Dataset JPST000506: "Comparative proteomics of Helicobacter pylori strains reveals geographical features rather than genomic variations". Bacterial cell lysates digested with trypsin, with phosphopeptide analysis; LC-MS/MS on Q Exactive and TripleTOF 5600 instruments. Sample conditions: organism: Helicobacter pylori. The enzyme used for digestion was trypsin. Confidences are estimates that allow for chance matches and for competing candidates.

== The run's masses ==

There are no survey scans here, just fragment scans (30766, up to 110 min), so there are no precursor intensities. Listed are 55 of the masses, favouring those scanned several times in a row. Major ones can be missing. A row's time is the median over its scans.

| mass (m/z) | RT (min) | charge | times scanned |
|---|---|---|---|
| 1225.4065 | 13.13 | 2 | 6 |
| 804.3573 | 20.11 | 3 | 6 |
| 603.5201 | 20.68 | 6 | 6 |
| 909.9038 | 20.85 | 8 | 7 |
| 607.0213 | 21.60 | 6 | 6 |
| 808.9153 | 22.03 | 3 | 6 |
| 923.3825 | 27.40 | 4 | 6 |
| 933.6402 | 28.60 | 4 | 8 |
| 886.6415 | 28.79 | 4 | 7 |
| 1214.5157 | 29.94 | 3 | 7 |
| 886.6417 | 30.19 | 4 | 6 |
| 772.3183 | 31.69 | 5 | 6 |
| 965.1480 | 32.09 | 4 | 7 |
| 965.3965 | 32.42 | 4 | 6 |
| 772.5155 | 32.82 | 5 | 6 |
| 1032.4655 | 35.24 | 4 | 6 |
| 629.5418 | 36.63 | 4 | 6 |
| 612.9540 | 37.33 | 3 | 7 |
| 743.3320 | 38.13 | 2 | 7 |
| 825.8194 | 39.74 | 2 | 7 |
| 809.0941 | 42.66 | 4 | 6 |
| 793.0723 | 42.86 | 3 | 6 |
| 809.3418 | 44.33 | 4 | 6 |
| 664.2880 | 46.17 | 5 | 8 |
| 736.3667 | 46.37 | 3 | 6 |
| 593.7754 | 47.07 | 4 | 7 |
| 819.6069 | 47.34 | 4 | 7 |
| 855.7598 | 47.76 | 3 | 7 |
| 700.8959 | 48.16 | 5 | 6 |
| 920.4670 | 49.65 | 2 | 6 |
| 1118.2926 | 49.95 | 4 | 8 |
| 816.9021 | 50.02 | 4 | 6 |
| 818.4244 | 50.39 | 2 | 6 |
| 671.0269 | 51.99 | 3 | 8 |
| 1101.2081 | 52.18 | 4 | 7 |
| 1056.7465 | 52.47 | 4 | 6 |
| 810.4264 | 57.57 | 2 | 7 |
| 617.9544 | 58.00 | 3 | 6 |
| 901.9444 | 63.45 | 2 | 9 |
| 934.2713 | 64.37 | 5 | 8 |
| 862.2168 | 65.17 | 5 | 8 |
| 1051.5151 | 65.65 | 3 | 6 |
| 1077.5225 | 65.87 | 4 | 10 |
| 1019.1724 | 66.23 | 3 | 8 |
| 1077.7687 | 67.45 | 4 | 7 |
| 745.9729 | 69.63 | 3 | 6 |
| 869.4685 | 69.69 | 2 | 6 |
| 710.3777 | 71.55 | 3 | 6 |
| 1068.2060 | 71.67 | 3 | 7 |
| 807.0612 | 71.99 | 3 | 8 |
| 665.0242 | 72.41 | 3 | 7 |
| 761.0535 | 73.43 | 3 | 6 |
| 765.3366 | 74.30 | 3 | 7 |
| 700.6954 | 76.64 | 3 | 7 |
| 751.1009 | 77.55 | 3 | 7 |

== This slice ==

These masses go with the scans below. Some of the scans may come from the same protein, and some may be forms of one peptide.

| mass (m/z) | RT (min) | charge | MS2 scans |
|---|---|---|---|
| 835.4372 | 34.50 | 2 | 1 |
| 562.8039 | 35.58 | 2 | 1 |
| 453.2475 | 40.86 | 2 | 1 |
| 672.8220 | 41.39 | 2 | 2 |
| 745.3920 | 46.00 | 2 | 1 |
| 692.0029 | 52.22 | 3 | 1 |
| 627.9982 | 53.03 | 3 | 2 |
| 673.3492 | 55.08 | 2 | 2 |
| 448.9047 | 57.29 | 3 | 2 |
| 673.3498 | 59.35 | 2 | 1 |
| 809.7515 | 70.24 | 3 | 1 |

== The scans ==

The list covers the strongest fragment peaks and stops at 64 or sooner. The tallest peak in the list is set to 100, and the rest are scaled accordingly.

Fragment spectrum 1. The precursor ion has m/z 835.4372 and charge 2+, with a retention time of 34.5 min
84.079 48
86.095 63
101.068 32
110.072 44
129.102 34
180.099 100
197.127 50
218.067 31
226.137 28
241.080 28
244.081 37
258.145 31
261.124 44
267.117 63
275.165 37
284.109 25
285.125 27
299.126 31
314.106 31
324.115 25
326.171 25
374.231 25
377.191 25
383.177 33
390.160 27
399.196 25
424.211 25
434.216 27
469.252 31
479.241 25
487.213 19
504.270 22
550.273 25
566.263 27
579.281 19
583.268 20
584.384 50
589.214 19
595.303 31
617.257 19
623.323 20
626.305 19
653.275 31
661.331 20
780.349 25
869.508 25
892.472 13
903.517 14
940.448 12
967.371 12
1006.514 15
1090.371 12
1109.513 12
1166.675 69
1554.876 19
Peptide: LM[Oxidation]ENPSLGNNPLVQK, secure
Protein: a variant or close relative of Chemotaxis protein (CV728_07105, A0A518YGP1)
Interpreted peaks:
84.079 48 imm. K-NH3
86.095 63 imm. L/I
101.068 32 imm. Q
110.072 44 n/a
129.102 34 y1-H2O+
180.099 100 n/a
197.127 50 b2-CH4SO+
218.067 31 n/a
226.137 28 n/a
241.080 28 n/a
244.081 37 n/a
258.145 31 y2-NH3+
261.124 44 b2+
267.117 63 n/a
275.165 37 y2+
284.109 25 n/a
285.125 27 n/a
299.126 31 int NPS
314.106 31 n/a
324.115 25 n/a
326.171 25 b3-CH4SO+
374.231 25 y3+
377.191 25 n/a
383.177 33 n/a
390.160 27 b3+
399.196 25 int LGNN
424.211 25 n/a
434.216 27 n/a
469.252 31 n/a
479.241 25 n/a
487.213 19 n/a
504.270 22 n/a
550.273 25 n/a
566.263 27 n/a
579.281 19 n/a
583.268 20 b5-H2O+
584.384 50 y5+
589.214 19 n/a
595.303 31 n/a
617.257 19 n/a
623.323 20 n/a
626.305 19 n/a
653.275 31 n/a
661.331 20 n/a
780.349 25 n/a
869.508 25 y8+
892.472 13 n/a
903.517 14 n/a
940.448 12 n/a
967.371 12 n/a
1006.514 15 n/a
1090.371 12 n/a
1109.513 12 n/a
1166.675 69 y11+
1554.876 19 n/a

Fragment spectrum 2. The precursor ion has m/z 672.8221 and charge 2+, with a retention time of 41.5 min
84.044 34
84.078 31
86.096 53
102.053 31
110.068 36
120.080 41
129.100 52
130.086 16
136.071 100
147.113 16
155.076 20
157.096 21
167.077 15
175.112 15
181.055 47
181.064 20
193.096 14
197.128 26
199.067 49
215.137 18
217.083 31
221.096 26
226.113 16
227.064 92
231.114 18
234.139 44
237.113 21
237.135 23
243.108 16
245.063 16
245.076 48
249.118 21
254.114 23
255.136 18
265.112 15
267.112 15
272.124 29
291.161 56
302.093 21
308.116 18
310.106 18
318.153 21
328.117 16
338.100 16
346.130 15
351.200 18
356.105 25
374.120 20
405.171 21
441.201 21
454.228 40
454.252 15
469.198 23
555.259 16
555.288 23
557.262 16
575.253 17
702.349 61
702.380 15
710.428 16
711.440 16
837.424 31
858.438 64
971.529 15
Peptide: EDELGVFTYGSK, secure
Protein: Hydantoinase B/oxoprolinase family protein (HG562_03450, A0AAE7TSL7)
Interpreted peaks:
84.044 34 imm. E-H2O
84.078 31 imm. K-NH3
86.096 53 imm. L/I
102.053 31 a1+
110.068 36 n/a
120.080 41 imm. F
129.100 52 y1-H2O+
130.086 16 y1-NH3+
136.071 100 n/a
147.113 16 y1+
155.076 20 n/a
157.096 21 int GV
167.077 15 n/a
175.112 15 n/a
181.055 47 n/a
181.064 20 n/a
193.096 14 int YG-CO
197.128 26 n/a
199.067 49 n/a
215.137 18 n/a
217.083 31 a2+
221.096 26 int YG
226.113 16 n/a
227.064 92 b2-H2O+
231.114 18 n/a
234.139 44 y2+
237.113 21 n/a
237.135 23 n/a
243.108 16 n/a
245.063 16 n/a
245.076 48 b2+
249.118 21 n/a
254.114 23 n/a
255.136 18 n/a
265.112 15 n/a
267.112 15 n/a
272.124 29 n/a
291.161 56 y3+
302.093 21 n/a
308.116 18 n/a
310.106 18 n/a
318.153 21 n/a
328.117 16 n/a
338.100 16 n/a
346.130 15 a3+
351.200 18 n/a
356.105 25 b3-H2O+
374.120 20 b3+
405.171 21 n/a
441.201 21 n/a
454.228 40 y4+
454.252 15 n/a
469.198 23 b4-H2O+
555.259 16 n/a
555.288 23 y5+
557.262 16 n/a
575.253 17 n/a
702.349 61 y6+
702.380 15 n/a
710.428 16 n/a
711.440 16 n/a
837.424 31 n/a
858.438 64 y8+
971.529 15 y9+

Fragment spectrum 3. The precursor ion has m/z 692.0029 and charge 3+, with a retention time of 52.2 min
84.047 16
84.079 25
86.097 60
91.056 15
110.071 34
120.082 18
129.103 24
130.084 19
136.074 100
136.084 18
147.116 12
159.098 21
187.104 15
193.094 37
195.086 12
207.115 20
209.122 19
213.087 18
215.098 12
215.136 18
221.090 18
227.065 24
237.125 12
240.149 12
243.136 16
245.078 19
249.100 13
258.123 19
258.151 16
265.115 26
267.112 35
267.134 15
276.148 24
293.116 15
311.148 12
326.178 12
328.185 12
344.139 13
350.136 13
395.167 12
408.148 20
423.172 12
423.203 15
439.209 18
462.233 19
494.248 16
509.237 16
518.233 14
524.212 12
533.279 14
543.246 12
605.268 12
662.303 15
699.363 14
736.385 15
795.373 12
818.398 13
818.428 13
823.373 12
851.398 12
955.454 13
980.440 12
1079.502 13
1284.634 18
Peptide: LGYEDVLEAEHGVEAWEK, secure
Protein: Response regulator (F7218_01385, A0A0J8HCK5)
Interpreted peaks:
84.047 16 imm. E-H2O
84.079 25 imm. K-NH3
86.097 60 imm. L/I
91.056 15 n/a
110.071 34 imm. H
120.082 18 n/a
129.103 24 y1-H2O+
130.084 19 y1-NH3+
136.074 100 imm. Y
136.084 18 n/a
147.116 12 y1+
159.098 21 n/a
187.104 15 n/a
193.094 37 n/a
195.086 12 n/a
207.115 20 n/a
209.122 19 n/a
213.087 18 n/a
215.098 12 n/a
215.136 18 n/a
221.090 18 n/a
227.065 24 n/a
237.125 12 n/a
240.149 12 n/a
243.136 16 n/a
245.078 19 n/a
249.100 13 n/a
258.123 19 y4-H2O++
258.151 16 y2-H2O+
265.115 26 n/a
267.112 35 n/a
267.134 15 y4++
276.148 24 y2+
293.116 15 n/a
311.148 12 n/a
326.178 12 n/a
328.185 12 int DVL
344.139 13 int EDV
350.136 13 int GYE
395.167 12 int AEHG
408.148 20 n/a
423.172 12 n/a
423.203 15 int EHGV
439.209 18 n/a
462.233 19 y3+
494.248 16 n/a
509.237 16 n/a
518.233 14 n/a
524.212 12 n/a
533.279 14 y4+
543.246 12 n/a
605.268 12 n/a
662.303 15 y5+
699.363 14 y12++
736.385 15 n/a
795.373 12 n/a
818.398 13 y7+
818.428 13 n/a
823.373 12 n/a
851.398 12 n/a
955.454 13 y8+
980.440 12 n/a
1079.502 13 n/a
1284.634 18 y11+

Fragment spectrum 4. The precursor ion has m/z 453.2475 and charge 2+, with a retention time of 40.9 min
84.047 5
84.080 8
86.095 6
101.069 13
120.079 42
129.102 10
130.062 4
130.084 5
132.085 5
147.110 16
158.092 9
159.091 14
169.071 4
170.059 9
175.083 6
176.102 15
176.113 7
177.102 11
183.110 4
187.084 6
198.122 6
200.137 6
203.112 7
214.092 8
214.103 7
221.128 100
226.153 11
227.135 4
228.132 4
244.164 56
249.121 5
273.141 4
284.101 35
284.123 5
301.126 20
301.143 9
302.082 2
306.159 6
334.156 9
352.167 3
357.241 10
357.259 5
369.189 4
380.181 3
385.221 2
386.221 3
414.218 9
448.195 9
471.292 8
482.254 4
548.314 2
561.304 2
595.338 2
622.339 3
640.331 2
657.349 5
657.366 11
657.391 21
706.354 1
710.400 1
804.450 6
Peptide: TFWNLPK, secure
Protein: Hydantoinase B/oxoprolinase family protein (HG562_03450, A0AAE7TSL7)
Interpreted peaks:
84.047 5 n/a
84.080 8 imm. K-NH3
86.095 6 imm. L/I
101.069 13 n/a
120.079 42 imm. F
129.102 10 y1-H2O+
130.062 4 n/a
130.084 5 y1-NH3+
132.085 5 n/a
147.110 16 y1+
158.092 9 n/a
159.091 14 imm. W
169.071 4 n/a
170.059 9 n/a
175.083 6 n/a
176.102 15 n/a
176.113 7 n/a
177.102 11 n/a
183.110 4 n/a
187.084 6 n/a
198.122 6 n/a
200.137 6 int NL-CO
203.112 7 n/a
214.092 8 n/a
214.103 7 n/a
221.128 100 a2+
226.153 11 y2-H2O+
227.135 4 y2-NH3+
228.132 4 int NL
244.164 56 y2+
249.121 5 b2+
273.141 4 n/a
284.101 35 n/a
284.123 5 n/a
301.126 20 int WN
301.143 9 n/a
302.082 2 n/a
306.159 6 int FW-CO
334.156 9 int FW
352.167 3 n/a
357.241 10 y3+
357.259 5 n/a
369.189 4 n/a
380.181 3 n/a
385.221 2 n/a
386.221 3 n/a
414.218 9 n/a
448.195 9 int FWN
471.292 8 y4+
482.254 4 n/a
548.314 2 n/a
561.304 2 n/a
595.338 2 n/a
622.339 3 n/a
640.331 2 y5-NH3+
657.349 5 n/a
657.366 11 y5+
657.391 21 n/a
706.354 1 n/a
710.400 1 n/a
804.450 6 y6+

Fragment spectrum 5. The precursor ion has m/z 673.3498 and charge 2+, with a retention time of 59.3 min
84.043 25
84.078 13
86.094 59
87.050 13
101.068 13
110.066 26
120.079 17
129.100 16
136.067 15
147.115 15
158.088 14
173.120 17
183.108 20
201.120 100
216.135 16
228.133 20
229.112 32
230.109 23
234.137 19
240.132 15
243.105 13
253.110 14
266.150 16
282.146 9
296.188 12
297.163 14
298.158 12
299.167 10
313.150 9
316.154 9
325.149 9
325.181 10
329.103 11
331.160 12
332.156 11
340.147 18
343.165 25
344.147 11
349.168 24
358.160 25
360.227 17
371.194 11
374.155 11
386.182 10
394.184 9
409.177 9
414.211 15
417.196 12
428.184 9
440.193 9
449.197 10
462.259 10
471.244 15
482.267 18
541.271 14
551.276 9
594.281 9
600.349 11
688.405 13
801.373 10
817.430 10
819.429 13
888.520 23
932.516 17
Peptide: DLNAILEDLN[Deamidated]SK, secure
Protein: Hydantoinase B/oxoprolinase family protein (HG562_03450, A0AAE7TSL7)
Interpreted peaks:
84.043 25 imm. E-H2O
84.078 13 n/a
86.094 59 imm. L/I
87.050 13 n/a
101.068 13 n/a
110.066 26 n/a
120.079 17 n/a
129.100 16 n/a
136.067 15 n/a
147.115 15 y1+
158.088 14 n/a
173.120 17 n/a
183.108 20 n/a
201.120 100 a2+
216.135 16 y2-H2O+
228.133 20 n/a
229.112 32 b2+
230.109 23 n/a
234.137 19 y2+
240.132 15 n/a
243.105 13 n/a
253.110 14 n/a
266.150 16 n/a
282.146 9 n/a
296.188 12 n/a
297.163 14 n/a
298.158 12 n/a
299.167 10 n/a
313.150 9 n/a
316.154 9 int LN[Deamidated]S
325.149 9 b3-H2O+
325.181 10 n/a
329.103 11 n/a
331.160 12 y3-H2O+
332.156 11 y3-NH3+
340.147 18 n/a
343.165 25 b3+
344.147 11 int DLN[Deamidated]
349.168 24 y3+
358.160 25 int LED
360.227 17 n/a
371.194 11 n/a
374.155 11 n/a
386.182 10 n/a
394.184 9 n/a
409.177 9 n/a
414.211 15 b4+
417.196 12 n/a
428.184 9 n/a
440.193 9 n/a
449.197 10 n/a
462.259 10 y4+
471.244 15 int ILED
482.267 18 n/a
541.271 14 n/a
551.276 9 n/a
594.281 9 n/a
600.349 11 n/a
688.405 13 n/a
801.373 10 y7-H2O+
817.430 10 n/a
819.429 13 y7+
888.520 23 n/a
932.516 17 y8+

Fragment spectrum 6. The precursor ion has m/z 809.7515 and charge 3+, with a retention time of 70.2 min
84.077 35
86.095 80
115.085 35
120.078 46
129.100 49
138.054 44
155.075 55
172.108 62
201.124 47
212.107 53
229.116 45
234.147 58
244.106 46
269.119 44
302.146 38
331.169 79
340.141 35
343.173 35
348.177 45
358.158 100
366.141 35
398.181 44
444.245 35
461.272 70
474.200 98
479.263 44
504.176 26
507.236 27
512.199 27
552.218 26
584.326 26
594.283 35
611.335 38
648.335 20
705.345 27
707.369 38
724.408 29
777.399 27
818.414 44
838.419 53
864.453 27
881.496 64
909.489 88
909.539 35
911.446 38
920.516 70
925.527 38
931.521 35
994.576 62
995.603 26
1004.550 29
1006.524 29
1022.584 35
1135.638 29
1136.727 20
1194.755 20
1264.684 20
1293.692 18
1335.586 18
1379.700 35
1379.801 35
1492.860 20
Peptide: GGPGFGDPIERDLNAILEDLNSK, probable
Protein: Hydantoinase B/oxoprolinase family protein (HG562_03450, A0AAE7TSL7)
Interpreted peaks:
84.077 35 n/a
86.095 80 imm. L/I
115.085 35 n/a
120.078 46 n/a
129.100 49 y1-H2O+
138.054 44 n/a
155.075 55 n/a
172.108 62 n/a
201.124 47 n/a
212.107 53 b3+
229.116 45 n/a
234.147 58 y2+
244.106 46 n/a
269.119 44 b4+
302.146 38 int PGF
331.169 79 y3-NH3+
340.141 35 n/a
343.173 35 n/a
348.177 45 y3+
358.158 100 int LED
366.141 35 n/a
398.181 44 b5-H2O+
444.245 35 y4-NH3+
461.272 70 y4+
474.200 98 int PGFGD
479.263 44 n/a
504.176 26 n/a
507.236 27 n/a
512.199 27 n/a
552.218 26 n/a
584.326 26 n/a
594.283 35 n/a
611.335 38 n/a
648.335 20 n/a
705.345 27 y6+
707.369 38 n/a
724.408 29 int PIERDL
777.399 27 n/a
818.414 44 y7+
838.419 53 n/a
864.453 27 n/a
881.496 64 n/a
909.489 88 n/a
909.539 35 n/a
911.446 38 n/a
920.516 70 y16++
925.527 38 n/a
931.521 35 y8+
994.576 62 n/a
995.603 26 n/a
1004.550 29 n/a
1006.524 29 y18++
1022.584 35 n/a
1135.638 29 n/a
1136.727 20 n/a
1194.755 20 n/a
1264.684 20 n/a
1293.692 18 n/a
1335.586 18 n/a
1379.700 35 n/a
1379.801 35 n/a
1492.860 20 n/a

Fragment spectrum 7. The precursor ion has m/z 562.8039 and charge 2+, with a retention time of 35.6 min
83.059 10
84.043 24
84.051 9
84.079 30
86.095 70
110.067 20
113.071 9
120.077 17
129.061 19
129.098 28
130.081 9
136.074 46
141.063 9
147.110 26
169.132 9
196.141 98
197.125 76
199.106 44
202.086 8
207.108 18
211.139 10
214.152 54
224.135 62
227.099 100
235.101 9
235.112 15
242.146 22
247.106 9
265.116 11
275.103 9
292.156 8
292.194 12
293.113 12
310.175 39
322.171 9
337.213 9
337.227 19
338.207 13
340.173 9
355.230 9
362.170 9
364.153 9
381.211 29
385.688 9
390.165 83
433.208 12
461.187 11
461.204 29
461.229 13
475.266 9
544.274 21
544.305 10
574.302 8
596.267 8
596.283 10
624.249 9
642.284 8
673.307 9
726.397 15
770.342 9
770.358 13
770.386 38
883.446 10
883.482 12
Peptide: QLLPEYAYK, secure
Protein: Hydantoinase B/oxoprolinase family protein (HG562_03450, A0AAE7TSL7)
Interpreted peaks:
83.059 10 n/a
84.043 24 imm. E-H2O
84.051 9 n/a
84.079 30 imm. K-NH3
86.095 70 imm. L/I
110.067 20 n/a
113.071 9 n/a
120.077 17 n/a
129.061 19 n/a
129.098 28 y1-H2O+
130.081 9 y1-NH3+
136.074 46 imm. Y
141.063 9 n/a
147.110 26 y1+
169.132 9 n/a
196.141 98 n/a
197.125 76 n/a
199.106 44 n/a
202.086 8 n/a
207.108 18 n/a
211.139 10 n/a
214.152 54 a2+
224.135 62 b2-H2O+
227.099 100 n/a
235.101 9 n/a
235.112 15 n/a
242.146 22 b2+
247.106 9 n/a
265.116 11 n/a
275.103 9 n/a
292.156 8 n/a
292.194 12 n/a
293.113 12 n/a
310.175 39 y2+
322.171 9 n/a
337.213 9 n/a
337.227 19 b3-H2O+
338.207 13 b3-NH3+
340.173 9 n/a
355.230 9 b3+
362.170 9 n/a
364.153 9 n/a
381.211 29 y3+
385.688 9 y6++
390.165 83 int PEY
433.208 12 y7-H2O++
461.187 11 n/a
461.204 29 int PEYA
461.229 13 n/a
475.266 9 n/a
544.274 21 y4+
544.305 10 n/a
574.302 8 n/a
596.267 8 n/a
596.283 10 n/a
624.249 9 n/a
642.284 8 n/a
673.307 9 y5+
726.397 15 b6-H2O+
770.342 9 n/a
770.358 13 y6+
770.386 38 n/a
883.446 10 y7+
883.482 12 n/a

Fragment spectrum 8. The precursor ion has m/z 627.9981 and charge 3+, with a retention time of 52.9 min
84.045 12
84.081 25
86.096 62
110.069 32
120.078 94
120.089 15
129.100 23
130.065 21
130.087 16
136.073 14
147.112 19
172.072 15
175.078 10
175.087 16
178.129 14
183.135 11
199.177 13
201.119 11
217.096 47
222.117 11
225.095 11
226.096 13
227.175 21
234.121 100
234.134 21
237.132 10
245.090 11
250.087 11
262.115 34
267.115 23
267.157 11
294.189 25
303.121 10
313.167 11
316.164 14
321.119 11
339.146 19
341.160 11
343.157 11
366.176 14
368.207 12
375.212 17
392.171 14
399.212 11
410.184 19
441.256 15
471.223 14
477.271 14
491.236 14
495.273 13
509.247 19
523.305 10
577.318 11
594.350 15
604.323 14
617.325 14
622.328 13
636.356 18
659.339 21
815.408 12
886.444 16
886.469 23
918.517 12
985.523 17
Peptide: NFILANSHVAGVSMFFK, secure
Protein: Chemotaxis protein (CV728_07105, A0A518YGP1)
Interpreted peaks:
84.045 12 n/a
84.081 25 imm. K-NH3
86.096 62 imm. L/I
110.069 32 imm. H
120.078 94 imm. F
120.089 15 n/a
129.100 23 y1-H2O+
130.065 21 n/a
130.087 16 y1-NH3+
136.073 14 n/a
147.112 19 y1+
172.072 15 n/a
175.078 10 n/a
175.087 16 n/a
178.129 14 n/a
183.135 11 n/a
199.177 13 int IL-CO
201.119 11 n/a
217.096 47 n/a
222.117 11 n/a
225.095 11 n/a
226.096 13 n/a
227.175 21 int IL
234.121 100 a2+
234.134 21 n/a
237.132 10 int HV
245.090 11 b2-NH3+
250.087 11 n/a
262.115 34 b2+
267.115 23 n/a
267.157 11 n/a
294.189 25 y2+
303.121 10 n/a
313.167 11 n/a
316.164 14 n/a
321.119 11 n/a
339.146 19 int NSH
341.160 11 n/a
343.157 11 n/a
366.176 14 n/a
368.207 12 n/a
375.212 17 b3+
392.171 14 n/a
399.212 11 y7-H2O++
410.184 19 int ANSH
441.256 15 y3+
471.223 14 n/a
477.271 14 n/a
491.236 14 n/a
495.273 13 n/a
509.247 19 n/a
523.305 10 n/a
577.318 11 n/a
594.350 15 n/a
604.323 14 n/a
617.325 14 n/a
622.328 13 precursor-NH3+++
636.356 18 n/a
659.339 21 y5+
815.408 12 y7+
886.444 16 y8+
886.469 23 n/a
918.517 12 n/a
985.523 17 y9+

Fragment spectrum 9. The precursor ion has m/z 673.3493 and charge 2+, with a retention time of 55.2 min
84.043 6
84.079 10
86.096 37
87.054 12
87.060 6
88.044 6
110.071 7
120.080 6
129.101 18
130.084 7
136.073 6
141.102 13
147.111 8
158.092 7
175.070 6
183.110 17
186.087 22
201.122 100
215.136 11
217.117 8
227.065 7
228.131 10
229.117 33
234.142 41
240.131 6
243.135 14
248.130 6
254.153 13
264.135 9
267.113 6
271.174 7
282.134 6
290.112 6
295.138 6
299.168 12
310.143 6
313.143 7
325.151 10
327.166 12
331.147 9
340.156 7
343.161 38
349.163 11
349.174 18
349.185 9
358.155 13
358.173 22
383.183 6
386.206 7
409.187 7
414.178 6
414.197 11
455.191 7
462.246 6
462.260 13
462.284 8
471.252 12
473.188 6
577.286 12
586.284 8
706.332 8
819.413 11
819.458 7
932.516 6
Same precursor as scan 5, but 4 min earlier. Recurring here: scan 5's b2+, b3+, y1+, y2+, y3+, y4+, y7+ and y8+.
Peptide: DLNAILEDLN[Deamidated]SK, secure
Protein: Hydantoinase B/oxoprolinase family protein (HG562_03450, A0AAE7TSL7)
Interpreted peaks:
84.043 6 imm. E-H2O
84.079 10 imm. K-NH3
86.096 37 imm. L/I
87.054 12 imm. N
87.060 6 n/a
88.044 6 n/a
110.071 7 n/a
120.080 6 n/a
129.101 18 y1-H2O+
130.084 7 y1-NH3+
136.073 6 n/a
141.102 13 n/a
147.111 8 y1+
158.092 7 int NA-CO
175.070 6 n/a
183.110 17 n/a
186.087 22 int NA
201.122 100 a2+
215.136 11 int LE-CO
217.117 8 y2-NH3+
227.065 7 n/a
228.131 10 int LN
229.117 33 b2+
234.142 41 y2+
240.131 6 n/a
243.135 14 int LE
248.130 6 n/a
254.153 13 n/a
264.135 9 n/a
267.113 6 n/a
271.174 7 n/a
282.134 6 n/a
290.112 6 n/a
295.138 6 n/a
299.168 12 int LNA
310.143 6 n/a
313.143 7 n/a
325.151 10 b3-H2O+
327.166 12 n/a
331.147 9 n/a
340.156 7 n/a
343.161 38 b3+
349.163 11 n/a
349.174 18 y3+
349.185 9 n/a
358.155 13 n/a
358.173 22 n/a
383.183 6 n/a
386.206 7 a4+
409.187 7 n/a
414.178 6 n/a
414.197 11 b4+
455.191 7 n/a
462.246 6 n/a
462.260 13 y4+
462.284 8 n/a
471.252 12 int ILED
473.188 6 int EDLN[Deamidated]
577.286 12 y5+
586.284 8 n/a
706.332 8 y6+
819.413 11 y7+
819.458 7 n/a
932.516 6 y8+

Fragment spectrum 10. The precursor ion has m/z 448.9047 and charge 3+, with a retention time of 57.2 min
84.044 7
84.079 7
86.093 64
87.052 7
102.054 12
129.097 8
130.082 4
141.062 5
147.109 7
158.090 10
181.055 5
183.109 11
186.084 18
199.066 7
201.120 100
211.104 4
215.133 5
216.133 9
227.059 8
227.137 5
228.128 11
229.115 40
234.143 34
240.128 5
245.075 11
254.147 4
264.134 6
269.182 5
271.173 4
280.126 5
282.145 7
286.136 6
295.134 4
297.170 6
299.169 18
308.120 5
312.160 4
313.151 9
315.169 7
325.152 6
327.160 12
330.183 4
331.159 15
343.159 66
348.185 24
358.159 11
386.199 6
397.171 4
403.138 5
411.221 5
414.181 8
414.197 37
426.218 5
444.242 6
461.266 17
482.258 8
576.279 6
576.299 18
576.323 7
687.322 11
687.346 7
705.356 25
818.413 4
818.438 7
Compared with scan 9, this peptide measures about 0.99 Da lighter. The peaks in common include scan 9's b2+, b3+, b4+, y1+ and y2+. Moved by the same mass: that scan's y3+ to 348.185, y4+ to 461.266, y5+ to 576.299, y6+ to 705.356, y7+ to 818.413.
Peptide: DLNAILEDLNSK, secure
Protein: Hydantoinase B/oxoprolinase family protein (HG562_03450, A0AAE7TSL7)
Interpreted peaks:
84.044 7 imm. E-H2O
84.079 7 imm. K-NH3
86.093 64 imm. L/I
87.052 7 imm. N
102.054 12 imm. E
129.097 8 n/a
130.082 4 y1-NH3+
141.062 5 n/a
147.109 7 y1+
158.090 10 int NA-CO
181.055 5 n/a
183.109 11 n/a
186.084 18 int NA
199.066 7 n/a
201.120 100 a2+
211.104 4 b2-H2O+
215.133 5 n/a
216.133 9 y2-H2O+
227.059 8 n/a
227.137 5 n/a
228.128 11 int LN
229.115 40 b2+
234.143 34 y2+
240.128 5 n/a
245.075 11 int ED
254.147 4 n/a
264.134 6 n/a
269.182 5 n/a
271.173 4 n/a
280.126 5 n/a
282.145 7 n/a
286.136 6 n/a
295.134 4 n/a
297.170 6 n/a
299.169 18 int LNA
308.120 5 n/a
312.160 4 n/a
313.151 9 n/a
315.169 7 a3+
325.152 6 b3-H2O+
327.160 12 n/a
330.183 4 y3-H2O+
331.159 15 y3-NH3+
343.159 66 b3+
348.185 24 y3+
358.159 11 int LED
386.199 6 a4+
397.171 4 b4-NH3+
403.138 5 n/a
411.221 5 n/a
414.181 8 n/a
414.197 37 b4+
426.218 5 n/a
444.242 6 y4-NH3+
461.266 17 y4+
482.258 8 n/a
576.279 6 n/a
576.299 18 y5+
576.323 7 n/a
687.322 11 y6-H2O+
687.346 7 n/a
705.356 25 y6+
818.413 4 y7+
818.438 7 n/a

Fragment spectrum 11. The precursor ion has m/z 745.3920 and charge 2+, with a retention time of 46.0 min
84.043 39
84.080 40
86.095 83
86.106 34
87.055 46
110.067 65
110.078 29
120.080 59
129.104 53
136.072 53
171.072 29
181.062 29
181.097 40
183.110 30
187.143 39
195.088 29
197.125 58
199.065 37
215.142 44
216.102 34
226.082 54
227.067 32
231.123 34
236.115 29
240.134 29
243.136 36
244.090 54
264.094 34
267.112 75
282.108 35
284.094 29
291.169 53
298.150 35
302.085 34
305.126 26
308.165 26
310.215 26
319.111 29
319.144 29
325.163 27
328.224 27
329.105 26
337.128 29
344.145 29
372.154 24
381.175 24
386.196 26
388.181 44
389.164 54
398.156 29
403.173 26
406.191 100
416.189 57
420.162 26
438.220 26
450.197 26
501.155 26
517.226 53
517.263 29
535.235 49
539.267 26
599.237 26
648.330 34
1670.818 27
Peptide: ATNEVLTILEN[Deamidated]GSK, favoured
Protein: a variant or close relative of Chemotaxis protein (CV728_07105, A0A518YGP1), if the peptide is right
Interpreted peaks:
84.043 39 imm. E-H2O
84.080 40 imm. K-NH3
86.095 83 imm. L/I
86.106 34 n/a
87.055 46 imm. N
110.067 65 n/a
110.078 29 n/a
120.080 59 n/a
129.104 53 y1-H2O+
136.072 53 n/a
171.072 29 n/a
181.062 29 n/a
181.097 40 n/a
183.110 30 n/a
187.143 39 n/a
195.088 29 n/a
197.125 58 n/a
199.065 37 n/a
215.142 44 n/a
216.102 34 n/a
226.082 54 n/a
227.067 32 n/a
231.123 34 n/a
236.115 29 n/a
240.134 29 n/a
243.136 36 n/a
244.090 54 n/a
264.094 34 n/a
267.112 75 n/a
282.108 35 n/a
284.094 29 n/a
291.169 53 y3+
298.150 35 n/a
302.085 34 n/a
305.126 26 n/a
308.165 26 n/a
310.215 26 int LTI-H2O
319.111 29 n/a
319.144 29 n/a
325.163 27 n/a
328.224 27 int LTI
329.105 26 n/a
337.128 29 n/a
344.145 29 n/a
372.154 24 n/a
381.175 24 n/a
386.196 26 n/a
388.181 44 y4-H2O+
389.164 54 y4-NH3+
398.156 29 b4-H2O+
403.173 26 n/a
406.191 100 y4+
416.189 57 b4+
420.162 26 n/a
438.220 26 n/a
450.197 26 n/a
501.155 26 n/a
517.226 53 y5-H2O+
517.263 29 n/a
535.235 49 y5+
539.267 26 n/a
599.237 26 n/a
648.330 34 y6+
1670.818 27 n/a

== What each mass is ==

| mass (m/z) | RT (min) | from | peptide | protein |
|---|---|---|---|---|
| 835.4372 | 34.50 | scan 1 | LM[Oxidation]ENPSLGNNPLVQK | a variant or close relative of Chemotaxis protein (A0A518YGP1) |
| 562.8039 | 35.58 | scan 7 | QLLPEYAYK | Hydantoinase B/oxoprolinase family protein (A0AAE7TSL7) |
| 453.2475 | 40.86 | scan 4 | TFWNLPK | Hydantoinase B/oxoprolinase family protein (A0AAE7TSL7) |
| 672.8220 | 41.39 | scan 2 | EDELGVFTYGSK | Hydantoinase B/oxoprolinase family protein (A0AAE7TSL7) |
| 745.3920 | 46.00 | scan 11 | ATNEVLTILEN[Deamidated]GSK (uncertain) | a variant or close relative of Chemotaxis protein (A0A518YGP1), if the peptide is right |
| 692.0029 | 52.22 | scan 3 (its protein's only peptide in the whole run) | LGYEDVLEAEHGVEAWEK | Response regulator (A0A0J8HCK5) (rests on one peptide) |
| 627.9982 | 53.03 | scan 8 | NFILANSHVAGVSMFFK | Chemotaxis protein (A0A518YGP1) |
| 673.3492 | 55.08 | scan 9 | DLNAILEDLN[Deamidated]SK | Hydantoinase B/oxoprolinase family protein (A0AAE7TSL7) |
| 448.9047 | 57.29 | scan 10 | DLNAILEDLNSK | Hydantoinase B/oxoprolinase family protein (A0AAE7TSL7) |
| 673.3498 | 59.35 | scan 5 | DLNAILEDLN[Deamidated]SK | Hydantoinase B/oxoprolinase family protein (A0AAE7TSL7) |
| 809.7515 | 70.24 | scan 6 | GGPGFGDPIERDLNAILEDLNSK | Hydantoinase B/oxoprolinase family protein (A0AAE7TSL7) |

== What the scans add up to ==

- Scans 1 and 8: 2 peptides of Chemotaxis protein (CV728_07105, A0A518YGP1) or of its close relatives. Scan 11 may belong here too.
- Scans 2, 4, 5, 6, 7, 9 and 10: 5 peptides of Hydantoinase B/oxoprolinase family protein (HG562_03450, A0AAE7TSL7). These scans cover residues 612-643, 722-728 and 734-745 of its 765 residues.